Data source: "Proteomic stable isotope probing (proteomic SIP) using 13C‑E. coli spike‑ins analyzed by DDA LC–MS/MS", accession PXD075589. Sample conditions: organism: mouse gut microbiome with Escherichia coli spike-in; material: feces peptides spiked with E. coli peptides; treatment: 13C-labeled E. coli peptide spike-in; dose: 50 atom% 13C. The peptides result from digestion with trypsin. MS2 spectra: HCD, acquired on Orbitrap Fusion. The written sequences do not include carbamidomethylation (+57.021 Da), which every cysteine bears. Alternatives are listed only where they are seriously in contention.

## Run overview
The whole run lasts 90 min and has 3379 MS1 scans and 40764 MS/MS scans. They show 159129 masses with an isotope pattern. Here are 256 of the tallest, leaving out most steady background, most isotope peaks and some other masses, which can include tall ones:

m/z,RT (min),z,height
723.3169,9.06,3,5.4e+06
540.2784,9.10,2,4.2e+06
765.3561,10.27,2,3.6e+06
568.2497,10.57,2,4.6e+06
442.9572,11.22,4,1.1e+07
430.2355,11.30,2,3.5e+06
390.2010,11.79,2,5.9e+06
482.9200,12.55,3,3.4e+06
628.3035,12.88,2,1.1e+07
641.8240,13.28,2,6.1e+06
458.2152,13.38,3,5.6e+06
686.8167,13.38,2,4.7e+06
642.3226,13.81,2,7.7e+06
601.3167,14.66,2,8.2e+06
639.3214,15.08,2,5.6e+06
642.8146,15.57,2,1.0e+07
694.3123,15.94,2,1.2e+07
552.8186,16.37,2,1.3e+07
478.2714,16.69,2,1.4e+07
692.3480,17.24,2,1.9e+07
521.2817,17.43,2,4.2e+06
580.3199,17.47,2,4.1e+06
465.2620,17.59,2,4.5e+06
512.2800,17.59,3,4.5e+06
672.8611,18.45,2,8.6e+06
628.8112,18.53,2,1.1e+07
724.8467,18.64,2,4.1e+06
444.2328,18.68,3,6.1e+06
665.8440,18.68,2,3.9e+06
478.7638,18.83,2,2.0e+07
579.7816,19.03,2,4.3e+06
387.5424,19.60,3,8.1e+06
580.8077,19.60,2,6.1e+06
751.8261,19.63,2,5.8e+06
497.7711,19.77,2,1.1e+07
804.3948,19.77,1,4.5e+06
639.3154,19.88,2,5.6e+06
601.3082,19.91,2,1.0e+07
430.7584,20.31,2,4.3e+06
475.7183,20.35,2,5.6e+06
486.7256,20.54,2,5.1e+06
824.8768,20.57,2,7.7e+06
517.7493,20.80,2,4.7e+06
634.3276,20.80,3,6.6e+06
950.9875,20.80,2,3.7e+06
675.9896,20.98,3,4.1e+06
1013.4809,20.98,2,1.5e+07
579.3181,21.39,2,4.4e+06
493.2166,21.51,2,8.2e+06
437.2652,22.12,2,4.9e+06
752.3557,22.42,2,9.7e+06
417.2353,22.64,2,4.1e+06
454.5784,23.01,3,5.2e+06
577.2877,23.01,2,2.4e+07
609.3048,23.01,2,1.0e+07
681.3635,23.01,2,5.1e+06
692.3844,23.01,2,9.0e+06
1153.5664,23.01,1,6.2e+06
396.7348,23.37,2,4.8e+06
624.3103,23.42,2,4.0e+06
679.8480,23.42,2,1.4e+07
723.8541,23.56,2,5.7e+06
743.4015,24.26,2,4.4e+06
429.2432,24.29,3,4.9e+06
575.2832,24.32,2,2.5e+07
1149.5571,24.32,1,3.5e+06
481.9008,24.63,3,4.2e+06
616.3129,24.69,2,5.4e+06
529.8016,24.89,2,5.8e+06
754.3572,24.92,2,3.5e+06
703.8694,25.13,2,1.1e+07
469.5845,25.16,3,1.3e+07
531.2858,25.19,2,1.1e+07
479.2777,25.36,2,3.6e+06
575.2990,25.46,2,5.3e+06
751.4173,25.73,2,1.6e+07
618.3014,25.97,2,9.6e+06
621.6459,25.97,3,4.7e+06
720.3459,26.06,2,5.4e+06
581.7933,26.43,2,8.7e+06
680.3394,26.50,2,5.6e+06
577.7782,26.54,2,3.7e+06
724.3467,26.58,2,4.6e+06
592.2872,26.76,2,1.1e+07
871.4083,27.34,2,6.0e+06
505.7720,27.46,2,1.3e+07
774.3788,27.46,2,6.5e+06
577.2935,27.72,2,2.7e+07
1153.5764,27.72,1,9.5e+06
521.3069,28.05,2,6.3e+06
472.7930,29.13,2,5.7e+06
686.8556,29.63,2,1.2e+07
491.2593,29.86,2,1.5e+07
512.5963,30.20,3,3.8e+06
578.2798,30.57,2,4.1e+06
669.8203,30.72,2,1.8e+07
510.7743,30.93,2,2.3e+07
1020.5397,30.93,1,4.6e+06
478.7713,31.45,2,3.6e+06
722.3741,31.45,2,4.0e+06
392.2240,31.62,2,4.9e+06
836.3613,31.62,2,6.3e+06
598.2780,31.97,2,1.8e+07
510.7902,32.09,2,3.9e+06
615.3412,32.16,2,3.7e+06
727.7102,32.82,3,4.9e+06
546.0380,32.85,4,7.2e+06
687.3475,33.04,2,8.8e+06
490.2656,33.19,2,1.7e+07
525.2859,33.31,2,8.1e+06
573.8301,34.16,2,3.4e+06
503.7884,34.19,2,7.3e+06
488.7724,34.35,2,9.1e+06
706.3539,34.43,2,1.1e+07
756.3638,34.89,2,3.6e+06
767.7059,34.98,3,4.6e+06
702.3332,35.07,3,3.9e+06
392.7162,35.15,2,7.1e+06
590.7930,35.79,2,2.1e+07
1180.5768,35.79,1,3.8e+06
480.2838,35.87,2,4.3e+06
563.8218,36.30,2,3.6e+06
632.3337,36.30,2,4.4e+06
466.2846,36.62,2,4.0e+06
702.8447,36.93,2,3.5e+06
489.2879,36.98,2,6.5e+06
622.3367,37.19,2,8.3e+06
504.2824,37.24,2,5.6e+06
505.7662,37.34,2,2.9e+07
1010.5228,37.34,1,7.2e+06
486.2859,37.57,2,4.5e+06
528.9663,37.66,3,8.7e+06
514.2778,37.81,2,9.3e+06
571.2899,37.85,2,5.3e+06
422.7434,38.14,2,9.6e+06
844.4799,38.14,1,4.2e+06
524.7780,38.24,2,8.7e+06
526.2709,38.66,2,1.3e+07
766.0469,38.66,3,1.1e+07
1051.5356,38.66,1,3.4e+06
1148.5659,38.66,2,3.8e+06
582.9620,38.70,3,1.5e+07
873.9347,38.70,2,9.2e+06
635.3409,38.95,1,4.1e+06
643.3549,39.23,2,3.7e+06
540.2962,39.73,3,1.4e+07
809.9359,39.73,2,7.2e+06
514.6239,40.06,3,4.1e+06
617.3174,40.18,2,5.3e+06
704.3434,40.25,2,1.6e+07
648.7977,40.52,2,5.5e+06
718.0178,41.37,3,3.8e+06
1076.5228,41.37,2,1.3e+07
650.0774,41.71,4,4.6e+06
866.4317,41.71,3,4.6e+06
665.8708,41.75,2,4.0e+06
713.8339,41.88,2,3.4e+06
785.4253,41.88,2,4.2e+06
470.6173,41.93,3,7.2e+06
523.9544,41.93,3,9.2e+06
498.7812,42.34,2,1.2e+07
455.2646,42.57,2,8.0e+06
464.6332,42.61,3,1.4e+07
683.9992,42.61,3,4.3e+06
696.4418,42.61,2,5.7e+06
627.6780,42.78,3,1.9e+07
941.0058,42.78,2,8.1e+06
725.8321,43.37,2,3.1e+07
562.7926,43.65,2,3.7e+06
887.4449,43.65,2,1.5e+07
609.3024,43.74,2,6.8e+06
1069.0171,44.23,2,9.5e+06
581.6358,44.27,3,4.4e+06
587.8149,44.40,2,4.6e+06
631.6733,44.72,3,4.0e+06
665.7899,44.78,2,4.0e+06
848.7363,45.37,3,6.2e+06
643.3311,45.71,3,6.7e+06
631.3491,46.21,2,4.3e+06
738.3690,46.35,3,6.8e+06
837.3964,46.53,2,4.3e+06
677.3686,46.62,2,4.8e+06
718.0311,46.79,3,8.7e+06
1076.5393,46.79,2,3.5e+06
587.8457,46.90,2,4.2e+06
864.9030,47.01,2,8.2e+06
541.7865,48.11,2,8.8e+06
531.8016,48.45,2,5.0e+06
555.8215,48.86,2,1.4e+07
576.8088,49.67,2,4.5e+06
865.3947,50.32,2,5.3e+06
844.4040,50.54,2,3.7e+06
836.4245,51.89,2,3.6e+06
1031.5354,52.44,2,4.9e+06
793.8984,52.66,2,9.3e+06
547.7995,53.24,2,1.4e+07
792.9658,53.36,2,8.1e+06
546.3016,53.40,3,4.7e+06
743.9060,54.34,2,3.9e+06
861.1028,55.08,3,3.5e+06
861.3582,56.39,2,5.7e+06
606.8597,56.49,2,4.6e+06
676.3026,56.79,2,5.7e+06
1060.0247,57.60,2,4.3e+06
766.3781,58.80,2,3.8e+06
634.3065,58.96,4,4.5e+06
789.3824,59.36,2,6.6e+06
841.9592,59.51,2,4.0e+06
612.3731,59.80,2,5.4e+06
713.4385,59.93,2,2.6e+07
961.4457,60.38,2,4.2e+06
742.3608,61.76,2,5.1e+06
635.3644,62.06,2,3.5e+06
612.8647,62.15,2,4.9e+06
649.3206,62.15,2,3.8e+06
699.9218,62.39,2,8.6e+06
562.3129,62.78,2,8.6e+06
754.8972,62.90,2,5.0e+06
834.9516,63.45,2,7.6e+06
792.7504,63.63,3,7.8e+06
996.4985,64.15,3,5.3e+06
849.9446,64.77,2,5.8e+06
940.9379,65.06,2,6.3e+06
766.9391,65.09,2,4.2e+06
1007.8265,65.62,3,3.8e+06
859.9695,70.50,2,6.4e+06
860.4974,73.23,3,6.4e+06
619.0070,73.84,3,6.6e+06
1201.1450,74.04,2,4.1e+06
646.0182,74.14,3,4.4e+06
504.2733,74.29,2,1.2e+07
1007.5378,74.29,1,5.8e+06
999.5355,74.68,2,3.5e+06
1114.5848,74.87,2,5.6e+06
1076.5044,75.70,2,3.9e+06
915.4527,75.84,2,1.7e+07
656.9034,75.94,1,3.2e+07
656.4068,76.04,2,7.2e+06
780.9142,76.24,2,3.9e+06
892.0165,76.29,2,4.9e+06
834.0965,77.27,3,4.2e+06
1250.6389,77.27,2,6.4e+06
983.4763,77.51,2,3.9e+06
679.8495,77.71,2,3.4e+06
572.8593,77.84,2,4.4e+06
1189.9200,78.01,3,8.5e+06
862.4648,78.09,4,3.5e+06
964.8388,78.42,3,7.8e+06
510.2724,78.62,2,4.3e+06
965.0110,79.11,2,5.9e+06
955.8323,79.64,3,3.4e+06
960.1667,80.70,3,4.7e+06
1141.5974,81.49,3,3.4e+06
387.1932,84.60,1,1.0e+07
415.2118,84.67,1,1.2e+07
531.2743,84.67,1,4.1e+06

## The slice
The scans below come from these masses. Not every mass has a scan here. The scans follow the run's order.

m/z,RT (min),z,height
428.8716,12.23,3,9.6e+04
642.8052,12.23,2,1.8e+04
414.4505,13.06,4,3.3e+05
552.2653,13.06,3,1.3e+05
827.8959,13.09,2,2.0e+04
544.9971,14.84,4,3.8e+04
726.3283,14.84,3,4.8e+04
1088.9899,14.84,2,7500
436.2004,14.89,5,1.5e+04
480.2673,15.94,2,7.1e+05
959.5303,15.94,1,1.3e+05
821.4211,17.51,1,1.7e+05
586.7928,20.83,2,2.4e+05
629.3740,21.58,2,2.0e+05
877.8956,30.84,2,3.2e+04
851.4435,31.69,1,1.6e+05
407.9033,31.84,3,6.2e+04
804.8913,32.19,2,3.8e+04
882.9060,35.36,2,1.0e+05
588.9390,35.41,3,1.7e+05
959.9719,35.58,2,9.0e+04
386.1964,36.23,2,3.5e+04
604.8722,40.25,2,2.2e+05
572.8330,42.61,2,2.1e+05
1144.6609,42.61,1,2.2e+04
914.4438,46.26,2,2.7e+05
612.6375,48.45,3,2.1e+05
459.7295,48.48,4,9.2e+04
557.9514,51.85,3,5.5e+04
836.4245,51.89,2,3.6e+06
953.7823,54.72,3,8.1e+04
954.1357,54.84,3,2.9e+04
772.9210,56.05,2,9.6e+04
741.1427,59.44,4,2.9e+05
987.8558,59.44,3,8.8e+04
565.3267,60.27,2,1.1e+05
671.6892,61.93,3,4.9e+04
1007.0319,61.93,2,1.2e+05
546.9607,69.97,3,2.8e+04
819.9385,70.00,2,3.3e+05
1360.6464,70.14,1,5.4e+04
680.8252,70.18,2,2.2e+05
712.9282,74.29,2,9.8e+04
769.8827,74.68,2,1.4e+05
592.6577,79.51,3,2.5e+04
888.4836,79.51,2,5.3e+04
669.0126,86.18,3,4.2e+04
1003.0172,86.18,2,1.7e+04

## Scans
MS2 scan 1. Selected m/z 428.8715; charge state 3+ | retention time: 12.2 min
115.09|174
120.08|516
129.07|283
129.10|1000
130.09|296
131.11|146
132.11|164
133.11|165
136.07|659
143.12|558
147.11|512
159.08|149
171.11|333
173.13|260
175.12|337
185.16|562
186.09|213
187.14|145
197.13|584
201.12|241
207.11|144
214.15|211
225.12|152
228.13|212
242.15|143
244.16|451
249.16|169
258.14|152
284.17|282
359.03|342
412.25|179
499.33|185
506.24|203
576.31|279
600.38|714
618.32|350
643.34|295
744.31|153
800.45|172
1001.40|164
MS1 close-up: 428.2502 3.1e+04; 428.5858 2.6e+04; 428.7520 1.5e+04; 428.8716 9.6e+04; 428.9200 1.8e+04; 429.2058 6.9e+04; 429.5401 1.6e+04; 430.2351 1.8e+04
Sequence: LGLGAENCADHK
Confidence: firm
Peak identities: 129.10 is y1-H2O | 143.12 is a2 | 147.11 is y1 | 171.11 is b2 | 130.09 is y1-NH3 | 284.17 is y2 | 228.13 is int. GLG | 412.25 is b5 | 1001.40 is y9 | 744.31 is y6 | 242.15 is int. LGA

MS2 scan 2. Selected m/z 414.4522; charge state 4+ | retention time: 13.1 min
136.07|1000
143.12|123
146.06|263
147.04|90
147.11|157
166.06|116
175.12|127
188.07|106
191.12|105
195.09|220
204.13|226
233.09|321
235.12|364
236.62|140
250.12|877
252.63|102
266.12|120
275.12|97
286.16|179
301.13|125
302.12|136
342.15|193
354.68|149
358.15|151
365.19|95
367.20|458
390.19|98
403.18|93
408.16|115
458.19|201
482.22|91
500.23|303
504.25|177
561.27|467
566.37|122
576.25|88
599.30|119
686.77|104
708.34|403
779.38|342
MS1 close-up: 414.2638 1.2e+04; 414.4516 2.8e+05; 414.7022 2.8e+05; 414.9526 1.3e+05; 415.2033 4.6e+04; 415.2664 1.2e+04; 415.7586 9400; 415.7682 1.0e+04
Sequence: NYPHHGAVAFGHYGK
Confidence: firm
Peak identities: 136.07 is immonium Y | 250.12 is a2 | 561.27 is y5 | 367.20 is y3 | 708.34 is y6 | 235.12 is int. PH | 779.38 is y7 | 500.23 is int. PHHGA | 204.13 is y2 | 195.09 is int. HG | 342.15 is int. FGH | 504.25 is y4 | 147.11 is y1 | 358.15 is int. GHY | 354.68 is y6++ | 301.13 is int. HY | 266.12 is int. HGA | 599.30 is int. PHHGAV | 252.63 is y4++ | 390.19 is y7++ | 275.12 is int. HH | 365.19 is int. HGAV | 403.18 is int. HHGA

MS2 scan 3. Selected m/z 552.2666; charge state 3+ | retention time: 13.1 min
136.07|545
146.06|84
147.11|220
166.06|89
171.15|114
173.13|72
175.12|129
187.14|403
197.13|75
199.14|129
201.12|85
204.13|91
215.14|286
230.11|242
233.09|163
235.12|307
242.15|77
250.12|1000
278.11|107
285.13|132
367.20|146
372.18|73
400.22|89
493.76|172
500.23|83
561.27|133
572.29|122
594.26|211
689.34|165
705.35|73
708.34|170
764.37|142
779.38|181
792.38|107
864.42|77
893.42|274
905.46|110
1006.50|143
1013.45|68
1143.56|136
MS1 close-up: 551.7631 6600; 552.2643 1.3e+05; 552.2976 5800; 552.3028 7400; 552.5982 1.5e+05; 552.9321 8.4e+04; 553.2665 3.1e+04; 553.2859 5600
The same neutral mass as scan 2, at another charge and at about the same time. Recurring here: scan 2's y1, y2, y3, y5, y6 and y7.
Sequence: NYPHHGAVAFGHYGK
Confidence: firm
Peak identities: 250.12 is a2 | 136.07 is immonium Y | 235.12 is int. PH | 147.11 is y1 | 779.38 is y7 | 708.34 is y6 | 689.34 is y13++ | 367.20 is y3 | 1006.50 is y10 | 1143.56 is y11 | 561.27 is y5 | 572.29 is y11++ | 278.11 is b2 | 204.13 is y2 | 500.23 is int. PHHGA | 242.15 is int. AVA | 372.18 is int. PHH

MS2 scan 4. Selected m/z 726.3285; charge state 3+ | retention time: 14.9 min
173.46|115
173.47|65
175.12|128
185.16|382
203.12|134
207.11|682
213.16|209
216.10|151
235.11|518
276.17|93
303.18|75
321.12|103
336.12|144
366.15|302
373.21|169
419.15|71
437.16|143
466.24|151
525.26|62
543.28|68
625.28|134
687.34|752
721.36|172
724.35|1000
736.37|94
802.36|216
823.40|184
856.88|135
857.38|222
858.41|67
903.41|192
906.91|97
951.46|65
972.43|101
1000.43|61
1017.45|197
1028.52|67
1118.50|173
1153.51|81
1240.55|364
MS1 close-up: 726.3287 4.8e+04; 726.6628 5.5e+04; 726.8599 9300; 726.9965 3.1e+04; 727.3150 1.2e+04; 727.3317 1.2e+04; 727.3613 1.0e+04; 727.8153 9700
Sequence: SFMVSCDNAHAVHPNHPEK
Confidence: good
Peak identities: 207.11 is a2 | 235.11 is b2 | 366.15 is b3 | 857.38 is y15++ isotope | 721.36 is y6 | 373.21 is y3 | 856.88 is y15++ | 1028.52 is y9 | 858.41 is y7

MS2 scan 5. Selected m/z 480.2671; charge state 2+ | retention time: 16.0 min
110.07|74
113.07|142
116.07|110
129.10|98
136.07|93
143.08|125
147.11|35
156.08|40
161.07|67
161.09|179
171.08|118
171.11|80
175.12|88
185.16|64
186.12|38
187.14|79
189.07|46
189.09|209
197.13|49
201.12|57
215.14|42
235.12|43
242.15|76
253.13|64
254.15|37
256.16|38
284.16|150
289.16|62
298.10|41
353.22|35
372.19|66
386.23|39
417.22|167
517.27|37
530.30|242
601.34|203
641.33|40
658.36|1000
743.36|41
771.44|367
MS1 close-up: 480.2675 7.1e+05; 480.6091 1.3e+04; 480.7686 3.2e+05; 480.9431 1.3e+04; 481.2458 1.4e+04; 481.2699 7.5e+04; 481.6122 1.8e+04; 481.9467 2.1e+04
Sequence: TSLQLQNR
Confidence: firm
Peak identities: 658.36 is y5 | 771.44 is y6 | 530.30 is y4 | 189.09 is b2 | 161.09 is a2 | 417.22 is y3 | 284.16 is b3-H2O | 171.08 is b2-H2O | 175.12 is y1 | 242.15 is int. LQ | 289.16 is y2 | 201.12 is int. SL | 641.33 is y5-NH3 | 386.23 is y6++

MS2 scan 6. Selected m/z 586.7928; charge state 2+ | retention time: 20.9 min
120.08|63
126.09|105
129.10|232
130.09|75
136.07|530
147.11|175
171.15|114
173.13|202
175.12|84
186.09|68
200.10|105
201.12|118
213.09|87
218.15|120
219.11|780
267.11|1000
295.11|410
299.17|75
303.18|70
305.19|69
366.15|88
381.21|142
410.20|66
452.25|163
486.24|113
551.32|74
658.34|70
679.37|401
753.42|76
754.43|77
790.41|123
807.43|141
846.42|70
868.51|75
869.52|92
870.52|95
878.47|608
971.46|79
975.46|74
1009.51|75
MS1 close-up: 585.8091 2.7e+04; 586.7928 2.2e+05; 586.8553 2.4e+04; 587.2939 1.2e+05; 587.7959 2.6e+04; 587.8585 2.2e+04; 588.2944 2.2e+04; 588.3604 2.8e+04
Sequence: YMAQGAVAYAK
Confidence: fair
Peak identities: 267.11 is a2 | 878.47 is y9 | 136.07 is immonium Y | 295.11 is b2 | 679.37 is y7 | 129.10 is y1-H2O | 147.11 is y1 | 452.25 is y4 | 381.21 is y3 | 807.43 is y8 | 790.41 is y8-NH3 | 218.15 is y2 | 201.12 is y2-NH3 | 200.10 is int. AQ | 366.15 is b3 | 130.09 is y1-NH3 | 1009.51 is y10 | 299.17 is int. GAVA | 551.32 is y5 | 186.09 is int. QG

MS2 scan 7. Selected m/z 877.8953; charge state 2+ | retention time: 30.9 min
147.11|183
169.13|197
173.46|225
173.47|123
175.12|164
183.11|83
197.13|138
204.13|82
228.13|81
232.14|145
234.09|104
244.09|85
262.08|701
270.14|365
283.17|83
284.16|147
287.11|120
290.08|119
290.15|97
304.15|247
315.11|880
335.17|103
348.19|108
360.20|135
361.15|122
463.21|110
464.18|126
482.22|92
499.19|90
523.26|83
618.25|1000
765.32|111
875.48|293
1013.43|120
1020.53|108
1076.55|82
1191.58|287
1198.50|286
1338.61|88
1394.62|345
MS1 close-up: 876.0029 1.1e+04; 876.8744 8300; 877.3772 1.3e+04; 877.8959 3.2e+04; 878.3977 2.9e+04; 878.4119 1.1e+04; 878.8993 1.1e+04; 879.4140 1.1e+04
Sequence: TCVPVGQCGCLYQGR
Confidence: firm
Peak identities: 262.08 is b2 | 1394.62 is y12 | 1198.50 is y10 | 175.12 is y1 | 232.14 is y2 | 360.20 is y3 | 361.15 is b3 | 1013.43 is y8 | 234.09 is a2 | 523.26 is y4

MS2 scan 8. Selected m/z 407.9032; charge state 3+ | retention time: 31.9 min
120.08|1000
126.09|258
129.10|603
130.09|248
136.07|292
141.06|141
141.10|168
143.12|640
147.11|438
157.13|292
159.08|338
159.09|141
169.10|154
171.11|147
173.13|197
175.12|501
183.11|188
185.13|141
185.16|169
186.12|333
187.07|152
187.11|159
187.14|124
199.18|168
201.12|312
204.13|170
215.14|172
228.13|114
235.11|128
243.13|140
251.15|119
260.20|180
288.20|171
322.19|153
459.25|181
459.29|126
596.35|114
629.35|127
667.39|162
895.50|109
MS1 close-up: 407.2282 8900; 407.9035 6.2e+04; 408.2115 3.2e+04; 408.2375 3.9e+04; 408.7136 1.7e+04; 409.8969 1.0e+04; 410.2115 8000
Sequence: LNVDIAHAQLK
Confidence: firm
Peak identities: 129.10 is y1-H2O | 147.11 is y1 | 130.09 is y1-NH3 | 260.20 is y2 | 667.39 is y6 | 459.29 is y4 | 596.35 is y5 | 228.13 is b2 | 895.50 is y8

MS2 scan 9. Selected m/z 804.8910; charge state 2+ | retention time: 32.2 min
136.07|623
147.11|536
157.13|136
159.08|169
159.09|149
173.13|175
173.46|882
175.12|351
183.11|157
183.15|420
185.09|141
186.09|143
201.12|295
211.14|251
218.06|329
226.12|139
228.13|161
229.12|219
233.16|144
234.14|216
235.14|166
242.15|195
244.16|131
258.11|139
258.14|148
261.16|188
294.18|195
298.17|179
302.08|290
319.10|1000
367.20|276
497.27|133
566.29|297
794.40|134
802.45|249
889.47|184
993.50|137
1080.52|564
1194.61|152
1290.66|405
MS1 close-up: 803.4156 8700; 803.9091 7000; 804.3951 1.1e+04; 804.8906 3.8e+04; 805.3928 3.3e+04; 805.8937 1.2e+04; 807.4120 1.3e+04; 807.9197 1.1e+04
Sequence: CGTPLSAQEVAQGYK
Confidence: firm
Peak identities: 319.10 is b3 | 136.07 is immonium Y | 1080.52 is y10 | 147.11 is y1 | 1290.66 is y12 | 218.06 is b2 | 566.29 is y5 | 367.20 is y3 | 298.17 is int. PLS | 993.50 is y9 | 794.40 is y7 | 497.27 is int. PLSAQ

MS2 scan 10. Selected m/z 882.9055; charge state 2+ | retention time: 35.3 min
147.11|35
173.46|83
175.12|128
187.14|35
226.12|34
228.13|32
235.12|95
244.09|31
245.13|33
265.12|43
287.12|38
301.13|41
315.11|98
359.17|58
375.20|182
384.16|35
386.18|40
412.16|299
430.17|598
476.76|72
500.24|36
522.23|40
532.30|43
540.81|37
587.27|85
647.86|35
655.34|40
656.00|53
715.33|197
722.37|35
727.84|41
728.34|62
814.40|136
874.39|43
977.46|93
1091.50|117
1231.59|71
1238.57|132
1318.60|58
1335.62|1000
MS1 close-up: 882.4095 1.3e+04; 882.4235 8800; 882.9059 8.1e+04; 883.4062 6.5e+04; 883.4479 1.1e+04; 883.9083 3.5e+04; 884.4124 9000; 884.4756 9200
Sequence: EYHPFNYVGAPDAER
Confidence: firm
Peak identities: 1335.62 is y12 | 430.17 is b3 | 412.16 is b3-H2O | 715.33 is y7 | 375.20 is y3 | 814.40 is y8 | 1238.57 is y11 | 175.12 is y1 | 1091.50 is y10 | 235.12 is int. HP | 977.46 is y9 | 587.27 is y5 | 728.34 is y13-H2O++ isotope | 1318.60 is y12-NH3 | 359.17 is int. PFN | 265.12 is a2 | 301.13 is int. YH | 727.84 is y13-H2O++ | 522.23 is int. PFNY | 226.12 is int. GAP | 245.13 is int. PF | 228.13 is int. VGA

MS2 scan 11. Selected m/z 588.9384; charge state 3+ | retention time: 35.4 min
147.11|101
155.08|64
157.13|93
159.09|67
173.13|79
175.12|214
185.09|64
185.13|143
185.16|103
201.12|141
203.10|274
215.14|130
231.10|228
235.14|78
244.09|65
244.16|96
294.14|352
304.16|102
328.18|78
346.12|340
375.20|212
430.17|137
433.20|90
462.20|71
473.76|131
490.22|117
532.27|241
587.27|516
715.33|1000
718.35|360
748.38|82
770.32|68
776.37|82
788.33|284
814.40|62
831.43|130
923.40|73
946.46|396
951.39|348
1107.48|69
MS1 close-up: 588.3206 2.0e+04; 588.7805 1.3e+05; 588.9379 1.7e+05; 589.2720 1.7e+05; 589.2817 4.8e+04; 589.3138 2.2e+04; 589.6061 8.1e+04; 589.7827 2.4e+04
Same neutral mass as scan 10, in a different charge state and at about the same time. The peaks in common include scan 10's b3, y1, y3, y5, y7 and y8.
Sequence: EYHPFNYVGAPDAER
Confidence: firm
Peak identities: 715.33 is y7 | 587.27 is y5 | 294.14 is y5++ | 951.39 is b7 | 788.33 is b6 | 175.12 is y1 | 375.20 is y3 | 430.17 is b3 | 490.22 is y4 | 304.16 is y2 | 923.40 is a7 | 1107.48 is b9 | 770.32 is b6-H2O | 814.40 is y8

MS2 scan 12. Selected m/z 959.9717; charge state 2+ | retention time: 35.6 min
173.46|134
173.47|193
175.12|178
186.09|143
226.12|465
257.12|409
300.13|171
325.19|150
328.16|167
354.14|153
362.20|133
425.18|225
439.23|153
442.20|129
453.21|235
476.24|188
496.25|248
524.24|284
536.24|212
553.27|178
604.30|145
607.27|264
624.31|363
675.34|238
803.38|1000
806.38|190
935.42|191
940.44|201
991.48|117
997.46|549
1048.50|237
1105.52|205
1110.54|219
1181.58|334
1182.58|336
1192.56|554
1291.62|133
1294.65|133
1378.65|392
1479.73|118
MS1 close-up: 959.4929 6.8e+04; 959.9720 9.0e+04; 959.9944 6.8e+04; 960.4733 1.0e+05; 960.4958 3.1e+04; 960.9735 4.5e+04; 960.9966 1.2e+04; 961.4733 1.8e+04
Sequence: AANAGGVSVSGLEMAQNSQK
Confidence: firm
Peak identities: 1192.56 is y11 | 257.12 is b3 | 1378.65 is y13 | 524.24 is b7-NH3 | 675.34 is y6 | 1048.50 is y9 | 425.18 is b6-NH3 | 1105.52 is y10 | 935.42 is y8 | 806.38 is y7 | 476.24 is y4 | 553.27 is y10++ | 300.13 is int. NAGG | 328.16 is b4 | 604.30 is y5 | 186.09 is int. AGG | 362.20 is y3 | 1291.62 is y12 | 442.20 is b6

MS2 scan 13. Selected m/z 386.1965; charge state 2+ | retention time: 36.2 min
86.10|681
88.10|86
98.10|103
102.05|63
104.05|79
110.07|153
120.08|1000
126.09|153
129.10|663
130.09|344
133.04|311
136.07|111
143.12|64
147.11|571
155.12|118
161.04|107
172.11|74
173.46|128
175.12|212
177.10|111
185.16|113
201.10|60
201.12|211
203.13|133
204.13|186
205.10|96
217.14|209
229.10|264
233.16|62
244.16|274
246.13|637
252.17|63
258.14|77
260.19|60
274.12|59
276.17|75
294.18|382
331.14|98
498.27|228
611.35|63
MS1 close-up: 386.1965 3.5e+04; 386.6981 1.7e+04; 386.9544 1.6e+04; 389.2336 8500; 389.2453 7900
Sequence: SNAGFFK at M+1
Confidence: speculative
Peak identities: 120.08 is immonium F | 129.10 is y1-H2O | 147.11 is y1 | 294.18 is y2 | 130.09 is y1-NH3 | 498.27 is y4 | 276.17 is y2-H2O

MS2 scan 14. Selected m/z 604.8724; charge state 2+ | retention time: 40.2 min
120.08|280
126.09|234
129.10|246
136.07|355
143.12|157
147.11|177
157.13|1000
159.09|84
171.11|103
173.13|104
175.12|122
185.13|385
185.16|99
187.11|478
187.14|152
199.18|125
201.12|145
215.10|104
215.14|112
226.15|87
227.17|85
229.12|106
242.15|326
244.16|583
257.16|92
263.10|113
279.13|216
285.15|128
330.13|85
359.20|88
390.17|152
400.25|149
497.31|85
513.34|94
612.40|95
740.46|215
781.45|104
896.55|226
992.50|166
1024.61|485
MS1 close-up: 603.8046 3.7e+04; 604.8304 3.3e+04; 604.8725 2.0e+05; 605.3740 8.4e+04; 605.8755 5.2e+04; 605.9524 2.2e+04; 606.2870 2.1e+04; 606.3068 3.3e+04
Sequence: AIGAGVQVIGVPK
Confidence: firm
Peak identities: 157.13 is a2 | 244.16 is y2 | 1024.61 is y11 | 185.13 is b2 | 242.15 is b3 | 129.10 is y1-H2O | 896.55 is y9 | 740.46 is y7 | 147.11 is y1 | 143.12 is int. IG-CO | 400.25 is y4 | 285.15 is int. GVQ | 171.11 is int. IG | 612.40 is y6 | 513.34 is y5 | 226.15 is y2-H2O

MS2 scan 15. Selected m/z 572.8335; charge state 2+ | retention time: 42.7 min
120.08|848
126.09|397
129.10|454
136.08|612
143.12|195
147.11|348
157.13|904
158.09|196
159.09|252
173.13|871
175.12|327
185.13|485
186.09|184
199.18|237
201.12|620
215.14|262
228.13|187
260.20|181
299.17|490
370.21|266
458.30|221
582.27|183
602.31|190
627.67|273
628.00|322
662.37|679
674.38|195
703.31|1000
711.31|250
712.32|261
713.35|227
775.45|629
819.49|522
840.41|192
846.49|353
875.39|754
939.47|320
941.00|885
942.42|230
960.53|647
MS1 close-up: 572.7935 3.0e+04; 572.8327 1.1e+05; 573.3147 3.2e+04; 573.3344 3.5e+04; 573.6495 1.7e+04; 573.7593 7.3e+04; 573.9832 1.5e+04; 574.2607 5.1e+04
Sequence: ALNALSTDVLK
Confidence: firm
Peak identities: 157.13 is a2 | 662.37 is y6 | 960.53 is y9 | 775.45 is y7 | 299.17 is b3 | 185.13 is b2 | 129.10 is y1-H2O | 846.49 is y8 | 147.11 is y1 | 370.21 is b4 | 260.20 is y2

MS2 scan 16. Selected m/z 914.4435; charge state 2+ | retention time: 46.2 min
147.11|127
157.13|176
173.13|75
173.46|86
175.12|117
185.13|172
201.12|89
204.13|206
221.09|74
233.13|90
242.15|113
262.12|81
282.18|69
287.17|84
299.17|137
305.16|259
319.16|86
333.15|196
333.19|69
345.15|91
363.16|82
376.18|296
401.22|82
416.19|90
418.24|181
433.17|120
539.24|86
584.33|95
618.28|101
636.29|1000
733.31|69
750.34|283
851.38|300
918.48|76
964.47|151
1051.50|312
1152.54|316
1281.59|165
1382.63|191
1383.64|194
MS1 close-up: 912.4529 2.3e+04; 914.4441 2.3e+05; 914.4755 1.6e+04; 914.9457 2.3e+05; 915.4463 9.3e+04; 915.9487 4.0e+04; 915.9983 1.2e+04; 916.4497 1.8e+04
Sequence: not identified

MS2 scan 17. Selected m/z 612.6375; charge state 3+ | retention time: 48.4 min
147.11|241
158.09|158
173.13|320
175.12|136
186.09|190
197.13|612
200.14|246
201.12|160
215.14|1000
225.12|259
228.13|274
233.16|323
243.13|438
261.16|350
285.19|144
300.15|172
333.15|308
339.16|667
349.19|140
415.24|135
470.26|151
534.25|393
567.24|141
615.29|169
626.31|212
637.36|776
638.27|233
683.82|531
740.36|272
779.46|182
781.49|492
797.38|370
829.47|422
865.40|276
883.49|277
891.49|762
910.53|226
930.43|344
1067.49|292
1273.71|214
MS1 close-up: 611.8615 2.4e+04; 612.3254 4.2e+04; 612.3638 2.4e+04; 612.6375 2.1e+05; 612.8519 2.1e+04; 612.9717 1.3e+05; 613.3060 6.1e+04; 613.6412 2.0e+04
Sequence: ELNLDAIHDTVHEMAK
Confidence: firm
Peak identities: 215.14 is a2 | 339.16 is b3-H2O | 683.82 is y12++ | 243.13 is b2 | 534.25 is y9++ | 797.38 is y14++ | 930.43 is y8 | 1067.49 is y9 | 228.13 is int. LN | 740.36 is y13++ | 225.12 is b2-H2O | 200.14 is y2-H2O | 147.11 is y1 | 626.31 is y11++ | 300.15 is int. LDA | 615.29 is y5 | 201.12 is y2-NH3 | 470.26 is b4 | 349.19 is y3

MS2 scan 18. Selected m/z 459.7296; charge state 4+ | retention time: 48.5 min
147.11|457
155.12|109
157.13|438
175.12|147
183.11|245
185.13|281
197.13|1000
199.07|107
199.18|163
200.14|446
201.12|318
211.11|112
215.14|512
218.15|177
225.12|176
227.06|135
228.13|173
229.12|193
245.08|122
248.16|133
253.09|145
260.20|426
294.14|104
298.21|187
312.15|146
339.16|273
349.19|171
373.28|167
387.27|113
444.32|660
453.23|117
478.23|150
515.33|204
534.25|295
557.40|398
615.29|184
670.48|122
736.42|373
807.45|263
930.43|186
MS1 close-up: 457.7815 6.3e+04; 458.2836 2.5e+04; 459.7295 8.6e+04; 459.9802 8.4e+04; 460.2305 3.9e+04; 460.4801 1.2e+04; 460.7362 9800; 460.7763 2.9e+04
Same neutral mass as scan 17, at another charge and at about the same time. The peaks in common include scan 17's y1, y3, y5, y8 and y9++.
Sequence: ELNLDAIHDTVHEMAK
Confidence: good
Peak identities: 215.14 is a2 | 147.11 is y1 | 200.14 is y2-H2O | 201.12 is y2-NH3 | 534.25 is y9++ | 339.16 is b3-H2O | 930.43 is y8 | 615.29 is y5 | 218.15 is y2 | 225.12 is b2-H2O | 349.19 is y3 | 478.23 is y4 | 453.23 is b4-NH3

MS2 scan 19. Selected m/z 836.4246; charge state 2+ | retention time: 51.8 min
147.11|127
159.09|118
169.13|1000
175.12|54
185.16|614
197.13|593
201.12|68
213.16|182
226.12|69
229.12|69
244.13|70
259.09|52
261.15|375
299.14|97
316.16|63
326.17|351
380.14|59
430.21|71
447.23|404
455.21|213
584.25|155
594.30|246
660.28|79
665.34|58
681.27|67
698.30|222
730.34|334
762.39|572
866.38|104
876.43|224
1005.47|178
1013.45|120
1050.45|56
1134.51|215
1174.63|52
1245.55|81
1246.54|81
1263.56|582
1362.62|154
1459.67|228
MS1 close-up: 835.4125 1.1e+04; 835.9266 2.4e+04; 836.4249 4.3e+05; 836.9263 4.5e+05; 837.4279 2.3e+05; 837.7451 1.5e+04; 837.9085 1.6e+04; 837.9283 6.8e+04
Sequence: VIPVEEENPAFWNK
Confidence: firm
Peak identities: 169.13 is int. PV-CO | 185.16 is a2 | 197.13 is int. PV | 1263.56 is y10 | 762.39 is y6 | 447.23 is y3 | 261.15 is y2 | 326.17 is int. PVE | 730.34 is y12++ | 594.30 is y4 | 1459.67 is y12 | 876.43 is y7 | 698.30 is int. PVEEEN | 1134.51 is y9 | 455.21 is int. PVEE | 213.16 is b2 | 1005.47 is y8 | 584.25 is int. PVEEE | 1362.62 is y11 | 147.11 is y1 | 159.09 is immonium W | 1246.54 is y10-H2O isotope | 1245.55 is y10-H2O | 430.21 is y3-NH3 | 244.13 is y2-NH3 | 229.12 is int. VE | 201.12 is int. VE-CO | 316.16 is int. PAF | 665.34 is y5 | 259.09 is int. EE

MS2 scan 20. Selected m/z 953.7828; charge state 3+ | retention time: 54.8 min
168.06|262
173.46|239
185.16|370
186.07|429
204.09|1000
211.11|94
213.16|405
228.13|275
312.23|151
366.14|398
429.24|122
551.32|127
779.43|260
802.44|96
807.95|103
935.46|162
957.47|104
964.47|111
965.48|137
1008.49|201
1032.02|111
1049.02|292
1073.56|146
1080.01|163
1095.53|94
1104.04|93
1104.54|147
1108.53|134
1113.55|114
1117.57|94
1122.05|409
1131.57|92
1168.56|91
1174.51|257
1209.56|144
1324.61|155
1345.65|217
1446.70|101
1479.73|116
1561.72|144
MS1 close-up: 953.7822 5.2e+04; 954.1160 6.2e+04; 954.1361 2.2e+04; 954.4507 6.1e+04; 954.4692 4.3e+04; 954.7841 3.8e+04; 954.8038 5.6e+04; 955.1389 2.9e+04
Sequence: unidentified

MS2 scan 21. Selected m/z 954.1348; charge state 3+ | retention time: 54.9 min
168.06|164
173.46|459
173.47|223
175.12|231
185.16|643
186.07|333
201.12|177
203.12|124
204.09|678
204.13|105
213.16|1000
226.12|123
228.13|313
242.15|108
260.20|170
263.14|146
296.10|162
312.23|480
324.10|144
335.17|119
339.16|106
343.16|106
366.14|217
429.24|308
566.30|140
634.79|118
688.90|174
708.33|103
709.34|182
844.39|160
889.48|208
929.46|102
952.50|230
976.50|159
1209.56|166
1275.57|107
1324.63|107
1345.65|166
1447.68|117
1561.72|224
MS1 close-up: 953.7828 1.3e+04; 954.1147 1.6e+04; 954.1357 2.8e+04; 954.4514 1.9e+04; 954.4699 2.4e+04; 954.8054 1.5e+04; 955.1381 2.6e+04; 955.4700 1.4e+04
Sequence: IVVMSDGEVQQIDTPQYLYDHPANK
Confidence: good
Peak identities: 213.16 is b2 | 185.16 is a2 | 312.23 is b3 | 429.24 is y4 | 1561.72 is y13 | 1345.65 is y11 | 1209.56 is y21++ | 844.39 is y7 | 566.30 is y5 | 1324.63 is y23++

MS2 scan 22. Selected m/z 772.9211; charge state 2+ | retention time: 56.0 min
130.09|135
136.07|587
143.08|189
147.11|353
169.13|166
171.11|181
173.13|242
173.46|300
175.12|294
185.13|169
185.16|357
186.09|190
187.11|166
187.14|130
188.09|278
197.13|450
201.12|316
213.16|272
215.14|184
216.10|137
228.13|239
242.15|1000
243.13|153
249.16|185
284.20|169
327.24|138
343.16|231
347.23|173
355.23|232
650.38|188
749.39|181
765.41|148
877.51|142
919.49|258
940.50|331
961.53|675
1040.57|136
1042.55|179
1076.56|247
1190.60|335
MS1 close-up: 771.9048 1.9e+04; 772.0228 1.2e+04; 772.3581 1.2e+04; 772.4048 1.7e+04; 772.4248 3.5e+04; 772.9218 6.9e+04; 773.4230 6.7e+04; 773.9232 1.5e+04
Sequence: AAVINDPVDGFVTVK
Confidence: firm
Peak identities: 242.15 is b3 | 961.53 is y9 | 147.11 is y1 | 1190.60 is y11 | 1076.56 is y10 | 355.23 is b4 | 343.16 is int. IND | 143.08 is b2 | 650.38 is y6 | 347.23 is y3 | 284.20 is int. AVI | 765.41 is y7 | 327.24 is a4 | 130.09 is y1-NH3

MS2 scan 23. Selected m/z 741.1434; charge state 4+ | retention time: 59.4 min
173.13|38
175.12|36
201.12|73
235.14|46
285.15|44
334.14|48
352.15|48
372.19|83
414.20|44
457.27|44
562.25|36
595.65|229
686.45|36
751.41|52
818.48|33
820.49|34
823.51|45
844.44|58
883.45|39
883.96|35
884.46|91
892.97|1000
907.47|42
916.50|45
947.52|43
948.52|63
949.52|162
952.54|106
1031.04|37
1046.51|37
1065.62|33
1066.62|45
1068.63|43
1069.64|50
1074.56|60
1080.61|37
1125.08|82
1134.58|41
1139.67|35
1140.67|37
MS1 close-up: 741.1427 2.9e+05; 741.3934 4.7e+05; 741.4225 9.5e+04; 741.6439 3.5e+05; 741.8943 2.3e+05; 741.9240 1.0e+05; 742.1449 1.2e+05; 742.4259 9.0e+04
Sequence: LSNGIEVTSYIPGEGHNLQEHSVVLIR
Confidence: firm
Peak identities: 892.97 is y16++ | 595.65 is y16+++ | 949.52 is y17++ | 884.46 is y16-NH3++ | 372.19 is b4 | 1125.08 is y20++ | 201.12 is b2 | 1074.56 is y19++ | 844.44 is y15++ | 751.41 is y13++ | 334.14 is int. TSY-H2O | 352.15 is int. TSY | 823.51 is y7 | 285.15 is int. NGI | 883.45 is b9-H2O | 173.13 is a2 | 1031.04 is y18++ | 1080.61 is y9 | 1046.51 is b10-H2O | 686.45 is y6 | 175.12 is y1 | 883.96 is y16-H2O++

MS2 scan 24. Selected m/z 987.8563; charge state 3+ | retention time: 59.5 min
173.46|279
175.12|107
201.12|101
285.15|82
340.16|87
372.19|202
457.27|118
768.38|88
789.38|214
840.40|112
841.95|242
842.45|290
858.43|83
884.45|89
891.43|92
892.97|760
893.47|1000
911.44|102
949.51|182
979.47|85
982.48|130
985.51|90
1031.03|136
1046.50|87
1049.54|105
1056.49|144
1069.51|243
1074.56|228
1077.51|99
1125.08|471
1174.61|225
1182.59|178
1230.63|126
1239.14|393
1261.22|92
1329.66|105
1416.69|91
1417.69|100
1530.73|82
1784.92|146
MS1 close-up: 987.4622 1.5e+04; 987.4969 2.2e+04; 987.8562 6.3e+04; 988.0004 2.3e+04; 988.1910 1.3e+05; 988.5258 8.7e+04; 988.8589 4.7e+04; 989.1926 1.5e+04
Same neutral mass as scan 23, at another charge and at about the same time. The peaks in common include scan 23's b2, b4, y1, y16++, y17++, y18++, y19++ and y20++.
Sequence: LSNGIEVTSYIPGEGHNLQEHSVVLIR
Confidence: good
Peak identities: 893.47 is y16++ isotope | 892.97 is y16++ | 1125.08 is y20++ | 1239.14 is y22++ | 1074.56 is y19++ | 1174.61 is y21++ | 372.19 is b4 | 949.51 is y17++ | 1784.92 is y16 | 1031.03 is y18++ | 1230.63 is y22-NH3++ | 175.12 is y1 | 201.12 is b2 | 884.45 is y16-NH3++ | 1046.50 is b10-H2O | 285.15 is int. NGI

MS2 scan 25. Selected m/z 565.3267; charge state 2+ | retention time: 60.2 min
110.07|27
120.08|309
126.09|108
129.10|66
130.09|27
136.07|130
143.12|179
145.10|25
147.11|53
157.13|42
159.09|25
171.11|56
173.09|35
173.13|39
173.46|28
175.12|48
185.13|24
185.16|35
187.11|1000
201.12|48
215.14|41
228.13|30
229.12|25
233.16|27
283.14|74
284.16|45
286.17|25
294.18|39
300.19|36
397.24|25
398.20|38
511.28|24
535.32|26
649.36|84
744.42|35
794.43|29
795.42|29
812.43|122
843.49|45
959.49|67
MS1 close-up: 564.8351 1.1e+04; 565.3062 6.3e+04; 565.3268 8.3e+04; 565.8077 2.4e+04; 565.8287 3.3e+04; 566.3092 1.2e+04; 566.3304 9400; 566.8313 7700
Sequence: ISTLNSLTLPA
Confidence: tentative
Peak identities: 187.11 is y2 | 201.12 is b2 | 284.16 is b3-H2O | 173.13 is a2 | 300.19 is y3 | 397.24 is b4-H2O | 511.28 is b5-H2O

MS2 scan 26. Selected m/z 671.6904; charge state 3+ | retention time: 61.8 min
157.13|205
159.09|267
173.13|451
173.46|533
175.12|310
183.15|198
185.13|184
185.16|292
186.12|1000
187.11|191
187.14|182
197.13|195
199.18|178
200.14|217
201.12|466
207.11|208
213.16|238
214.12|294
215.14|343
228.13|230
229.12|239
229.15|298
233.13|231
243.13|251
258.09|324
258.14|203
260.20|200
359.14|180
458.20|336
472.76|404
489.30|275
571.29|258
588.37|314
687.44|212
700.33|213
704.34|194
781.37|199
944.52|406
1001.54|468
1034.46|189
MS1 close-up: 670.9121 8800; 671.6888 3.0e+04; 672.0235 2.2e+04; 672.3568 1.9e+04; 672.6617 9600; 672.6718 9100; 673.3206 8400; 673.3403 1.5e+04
Sequence: NVPCTVIEVGPCVVTQIK
Confidence: good
Peak identities: 186.12 is a2 | 1001.54 is y9 | 944.52 is y8 | 472.76 is y8++ | 458.20 is int. VPCT | 588.37 is y5 | 214.12 is b2 | 489.30 is y4 | 571.29 is int. PCTVI | 700.33 is int. PCTVIE | 687.44 is y6 | 260.20 is y2 | 359.14 is int. PCT

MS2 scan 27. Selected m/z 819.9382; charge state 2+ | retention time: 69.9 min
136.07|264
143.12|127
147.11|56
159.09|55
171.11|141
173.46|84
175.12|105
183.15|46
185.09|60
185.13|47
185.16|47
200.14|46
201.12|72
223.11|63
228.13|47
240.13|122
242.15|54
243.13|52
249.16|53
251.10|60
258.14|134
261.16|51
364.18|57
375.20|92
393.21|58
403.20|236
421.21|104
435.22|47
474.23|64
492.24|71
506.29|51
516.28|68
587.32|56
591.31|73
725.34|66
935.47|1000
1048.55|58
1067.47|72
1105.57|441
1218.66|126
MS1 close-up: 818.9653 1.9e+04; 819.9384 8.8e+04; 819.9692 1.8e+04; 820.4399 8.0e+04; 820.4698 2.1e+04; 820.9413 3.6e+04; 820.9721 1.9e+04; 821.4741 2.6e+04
Sequence: AVSYIGIPLAYVGCR
Confidence: firm
Peak identities: 935.47 is y8 | 1105.57 is y10 | 136.07 is immonium Y | 403.20 is b4-H2O | 171.11 is b2 | 258.14 is b3 | 143.12 is a2 | 1218.66 is y11 | 240.13 is b3-H2O | 175.12 is y1 | 421.21 is b4 | 591.31 is b6 | 516.28 is b5-H2O | 725.34 is y6 | 223.11 is int. SY-CO | 251.10 is int. SY | 393.21 is a4 | 1048.55 is y9 | 364.18 is int. SYI | 185.13 is int. LA

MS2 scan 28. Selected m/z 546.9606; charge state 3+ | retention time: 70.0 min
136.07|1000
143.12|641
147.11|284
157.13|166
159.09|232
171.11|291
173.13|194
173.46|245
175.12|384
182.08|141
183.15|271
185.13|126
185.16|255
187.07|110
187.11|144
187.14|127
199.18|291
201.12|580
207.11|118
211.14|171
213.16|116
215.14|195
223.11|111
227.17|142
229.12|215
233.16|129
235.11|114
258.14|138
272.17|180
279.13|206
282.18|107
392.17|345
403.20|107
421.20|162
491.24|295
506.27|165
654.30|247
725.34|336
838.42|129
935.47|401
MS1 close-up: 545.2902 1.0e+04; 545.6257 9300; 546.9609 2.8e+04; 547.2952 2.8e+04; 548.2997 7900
The same neutral mass as scan 27, in a different charge state and at about the same time. The peaks in common include that scan's b2, b3, b4, y1, y6 and y8.
Sequence: AVSYIGIPLAYVGCR
Confidence: firm
Peak identities: 136.07 is immonium Y | 143.12 is a2 | 935.47 is y8 | 175.12 is y1 | 392.17 is y3 | 725.34 is y6 | 491.24 is y4 | 171.11 is b2 | 183.15 is int. IP-CO | 654.30 is y5 | 211.14 is int. IP | 157.13 is int. LA-CO | 421.20 is b4 | 187.11 is int. VS | 258.14 is b3 | 838.42 is y7 | 185.13 is int. LA | 207.11 is int. AY-CO | 235.11 is int. AY | 282.18 is int. PLA | 403.20 is b4-H2O

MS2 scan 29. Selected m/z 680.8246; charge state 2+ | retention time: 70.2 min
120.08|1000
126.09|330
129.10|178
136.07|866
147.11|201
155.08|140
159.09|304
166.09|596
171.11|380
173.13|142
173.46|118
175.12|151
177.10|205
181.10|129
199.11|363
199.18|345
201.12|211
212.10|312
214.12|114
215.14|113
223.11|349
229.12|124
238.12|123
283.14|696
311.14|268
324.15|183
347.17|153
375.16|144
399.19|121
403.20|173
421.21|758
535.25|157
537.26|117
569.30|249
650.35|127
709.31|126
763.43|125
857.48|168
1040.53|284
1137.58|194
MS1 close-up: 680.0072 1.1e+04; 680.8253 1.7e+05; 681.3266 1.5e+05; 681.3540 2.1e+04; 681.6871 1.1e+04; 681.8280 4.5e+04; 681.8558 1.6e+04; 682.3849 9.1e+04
Sequence: FYTDSIVNPTGF
Confidence: firm
Peak identities: 120.08 is immonium F | 136.07 is immonium Y | 421.21 is y4 | 283.14 is a2 | 166.09 is y1 | 171.11 is int. PT-CO | 199.11 is int. PT | 223.11 is y2 | 212.10 is int. NP | 311.14 is b2 | 201.12 is int. SI | 324.15 is y3 | 403.20 is y4-H2O | 535.25 is y5 | 173.13 is int. SI-CO | 181.10 is int. PT-H2O | 709.31 is b6-H2O | 214.12 is int. VN

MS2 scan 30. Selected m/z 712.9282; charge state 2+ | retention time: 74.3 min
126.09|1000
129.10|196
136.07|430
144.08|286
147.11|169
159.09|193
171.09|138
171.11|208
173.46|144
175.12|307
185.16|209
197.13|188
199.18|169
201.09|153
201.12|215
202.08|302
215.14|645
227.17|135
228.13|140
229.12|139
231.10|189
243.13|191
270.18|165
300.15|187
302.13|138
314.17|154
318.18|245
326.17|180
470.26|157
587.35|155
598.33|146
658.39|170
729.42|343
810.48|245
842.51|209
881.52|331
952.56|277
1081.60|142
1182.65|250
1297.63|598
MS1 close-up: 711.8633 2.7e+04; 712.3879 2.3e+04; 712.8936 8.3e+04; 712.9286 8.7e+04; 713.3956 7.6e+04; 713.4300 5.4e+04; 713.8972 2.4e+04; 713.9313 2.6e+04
Sequence: IGVAELVAAGLINGK
Confidence: good
Next best: KITEAAVLLFYR at M+1 - speculative
Peak identities, taking the likeliest candidate: 318.18 is y3 | 842.51 is y9 | 171.11 is b2 | 129.10 is y1-H2O | 147.11 is y1 | 270.18 is b3 | 470.26 is b5
Likely interfering peptide: EITEAAVLLFYR [z=2] - 175.12 is y1 | 243.13 is b2 | 598.33 is y4 | 810.48 is y6 | 881.52 is y7 | 952.56 is y8 | 1081.60 is y9 | 1182.65 is y10

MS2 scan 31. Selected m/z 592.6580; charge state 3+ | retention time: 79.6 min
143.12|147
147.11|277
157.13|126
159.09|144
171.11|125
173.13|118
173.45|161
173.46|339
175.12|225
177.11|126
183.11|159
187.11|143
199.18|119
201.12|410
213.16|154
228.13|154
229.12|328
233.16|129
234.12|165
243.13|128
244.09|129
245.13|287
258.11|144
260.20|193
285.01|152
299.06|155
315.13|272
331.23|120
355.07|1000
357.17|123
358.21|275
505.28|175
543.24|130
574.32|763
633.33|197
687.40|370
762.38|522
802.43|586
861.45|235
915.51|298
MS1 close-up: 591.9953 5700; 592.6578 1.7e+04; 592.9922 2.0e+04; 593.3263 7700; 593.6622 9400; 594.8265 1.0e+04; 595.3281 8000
Sequence: PFIFQEVIDLGGEAIK
Confidence: firm
Peak identities: 574.32 is y6 | 802.43 is y8 | 762.38 is b6 | 201.12 is int. EV-CO | 687.40 is y7 | 229.12 is int. EV | 915.51 is y9 | 245.13 is b2 | 147.11 is y1 | 358.21 is b3 | 315.13 is int. GGEA | 861.45 is b7 | 633.33 is b5 | 260.20 is y2 | 505.28 is b4 | 213.16 is int. VI | 228.13 is int. LGG | 143.12 is int. LG-CO | 258.11 is int. QE | 244.09 is int. GGE | 171.11 is int. LG | 357.17 is int. QEV | 331.23 is y3

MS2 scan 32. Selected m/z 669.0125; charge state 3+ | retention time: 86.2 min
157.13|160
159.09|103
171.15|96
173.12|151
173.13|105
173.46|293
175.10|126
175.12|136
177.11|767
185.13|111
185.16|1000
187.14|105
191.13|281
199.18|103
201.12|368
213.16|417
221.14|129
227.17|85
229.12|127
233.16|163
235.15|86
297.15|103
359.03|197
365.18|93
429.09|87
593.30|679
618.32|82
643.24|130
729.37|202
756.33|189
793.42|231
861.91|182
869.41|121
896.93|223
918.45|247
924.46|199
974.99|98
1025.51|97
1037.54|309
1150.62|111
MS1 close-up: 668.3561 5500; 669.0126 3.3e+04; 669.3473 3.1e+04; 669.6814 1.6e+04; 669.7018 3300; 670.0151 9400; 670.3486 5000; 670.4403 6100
Sequence: VLFDGDAHILMSIPSSFR
Confidence: good
Peak identities: 185.16 is a2 | 593.30 is y5 | 213.16 is b2 | 201.12 is int. SI | 1037.54 is y9 | 793.42 is y7 | 896.93 is y16++ | 924.46 is y8 | 175.12 is y1 | 1150.62 is y10 | 173.13 is int. SI-CO | 199.18 is int. IL-CO | 297.15 is y5++ | 227.17 is int. IL

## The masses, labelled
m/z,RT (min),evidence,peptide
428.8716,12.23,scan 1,LGLGAENCADHK
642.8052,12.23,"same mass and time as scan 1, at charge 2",LGLGAENCADHK
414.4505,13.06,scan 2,NYPHHGAVAFGHYGK
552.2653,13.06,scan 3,NYPHHGAVAFGHYGK
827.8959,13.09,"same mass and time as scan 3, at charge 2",NYPHHGAVAFGHYGK
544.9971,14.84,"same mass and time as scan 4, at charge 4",SFMVSCDNAHAVHPNHPEK
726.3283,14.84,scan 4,SFMVSCDNAHAVHPNHPEK
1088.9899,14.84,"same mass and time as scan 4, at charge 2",SFMVSCDNAHAVHPNHPEK
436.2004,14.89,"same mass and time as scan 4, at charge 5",SFMVSCDNAHAVHPNHPEK
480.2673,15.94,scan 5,TSLQLQNR
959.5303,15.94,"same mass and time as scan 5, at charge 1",TSLQLQNR
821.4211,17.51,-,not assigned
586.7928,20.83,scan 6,YMAQGAVAYAK (uncertain)
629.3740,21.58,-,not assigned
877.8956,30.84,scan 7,TCVPVGQCGCLYQGR
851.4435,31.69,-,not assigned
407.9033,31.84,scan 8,LNVDIAHAQLK
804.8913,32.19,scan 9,CGTPLSAQEVAQGYK
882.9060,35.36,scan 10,EYHPFNYVGAPDAER
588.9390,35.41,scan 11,EYHPFNYVGAPDAER
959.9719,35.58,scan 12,AANAGGVSVSGLEMAQNSQK
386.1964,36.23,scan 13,SNAGFFK at M+1 (only a guess)
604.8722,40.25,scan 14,AIGAGVQVIGVPK
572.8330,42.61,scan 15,ALNALSTDVLK
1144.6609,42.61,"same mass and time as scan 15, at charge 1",ALNALSTDVLK
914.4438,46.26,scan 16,not assigned
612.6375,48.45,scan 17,ELNLDAIHDTVHEMAK
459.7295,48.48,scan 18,ELNLDAIHDTVHEMAK
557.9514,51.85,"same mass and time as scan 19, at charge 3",VIPVEEENPAFWNK
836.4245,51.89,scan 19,VIPVEEENPAFWNK
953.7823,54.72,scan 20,not assigned
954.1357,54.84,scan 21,IVVMSDGEVQQIDTPQYLYDHPANK
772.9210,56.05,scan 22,AAVINDPVDGFVTVK
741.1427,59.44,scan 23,LSNGIEVTSYIPGEGHNLQEHSVVLIR
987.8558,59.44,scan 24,LSNGIEVTSYIPGEGHNLQEHSVVLIR
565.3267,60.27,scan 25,ISTLNSLTLPA (only a guess)
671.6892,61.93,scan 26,NVPCTVIEVGPCVVTQIK
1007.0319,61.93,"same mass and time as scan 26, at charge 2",NVPCTVIEVGPCVVTQIK
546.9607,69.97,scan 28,AVSYIGIPLAYVGCR
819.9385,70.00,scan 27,AVSYIGIPLAYVGCR
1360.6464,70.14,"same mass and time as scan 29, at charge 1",FYTDSIVNPTGF
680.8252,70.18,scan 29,FYTDSIVNPTGF
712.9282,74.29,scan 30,IGVAELVAAGLINGK
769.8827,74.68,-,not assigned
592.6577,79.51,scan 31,PFIFQEVIDLGGEAIK
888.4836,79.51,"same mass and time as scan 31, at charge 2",PFIFQEVIDLGGEAIK
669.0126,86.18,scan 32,VLFDGDAHILMSIPSSFR
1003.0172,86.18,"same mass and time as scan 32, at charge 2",VLFDGDAHILMSIPSSFR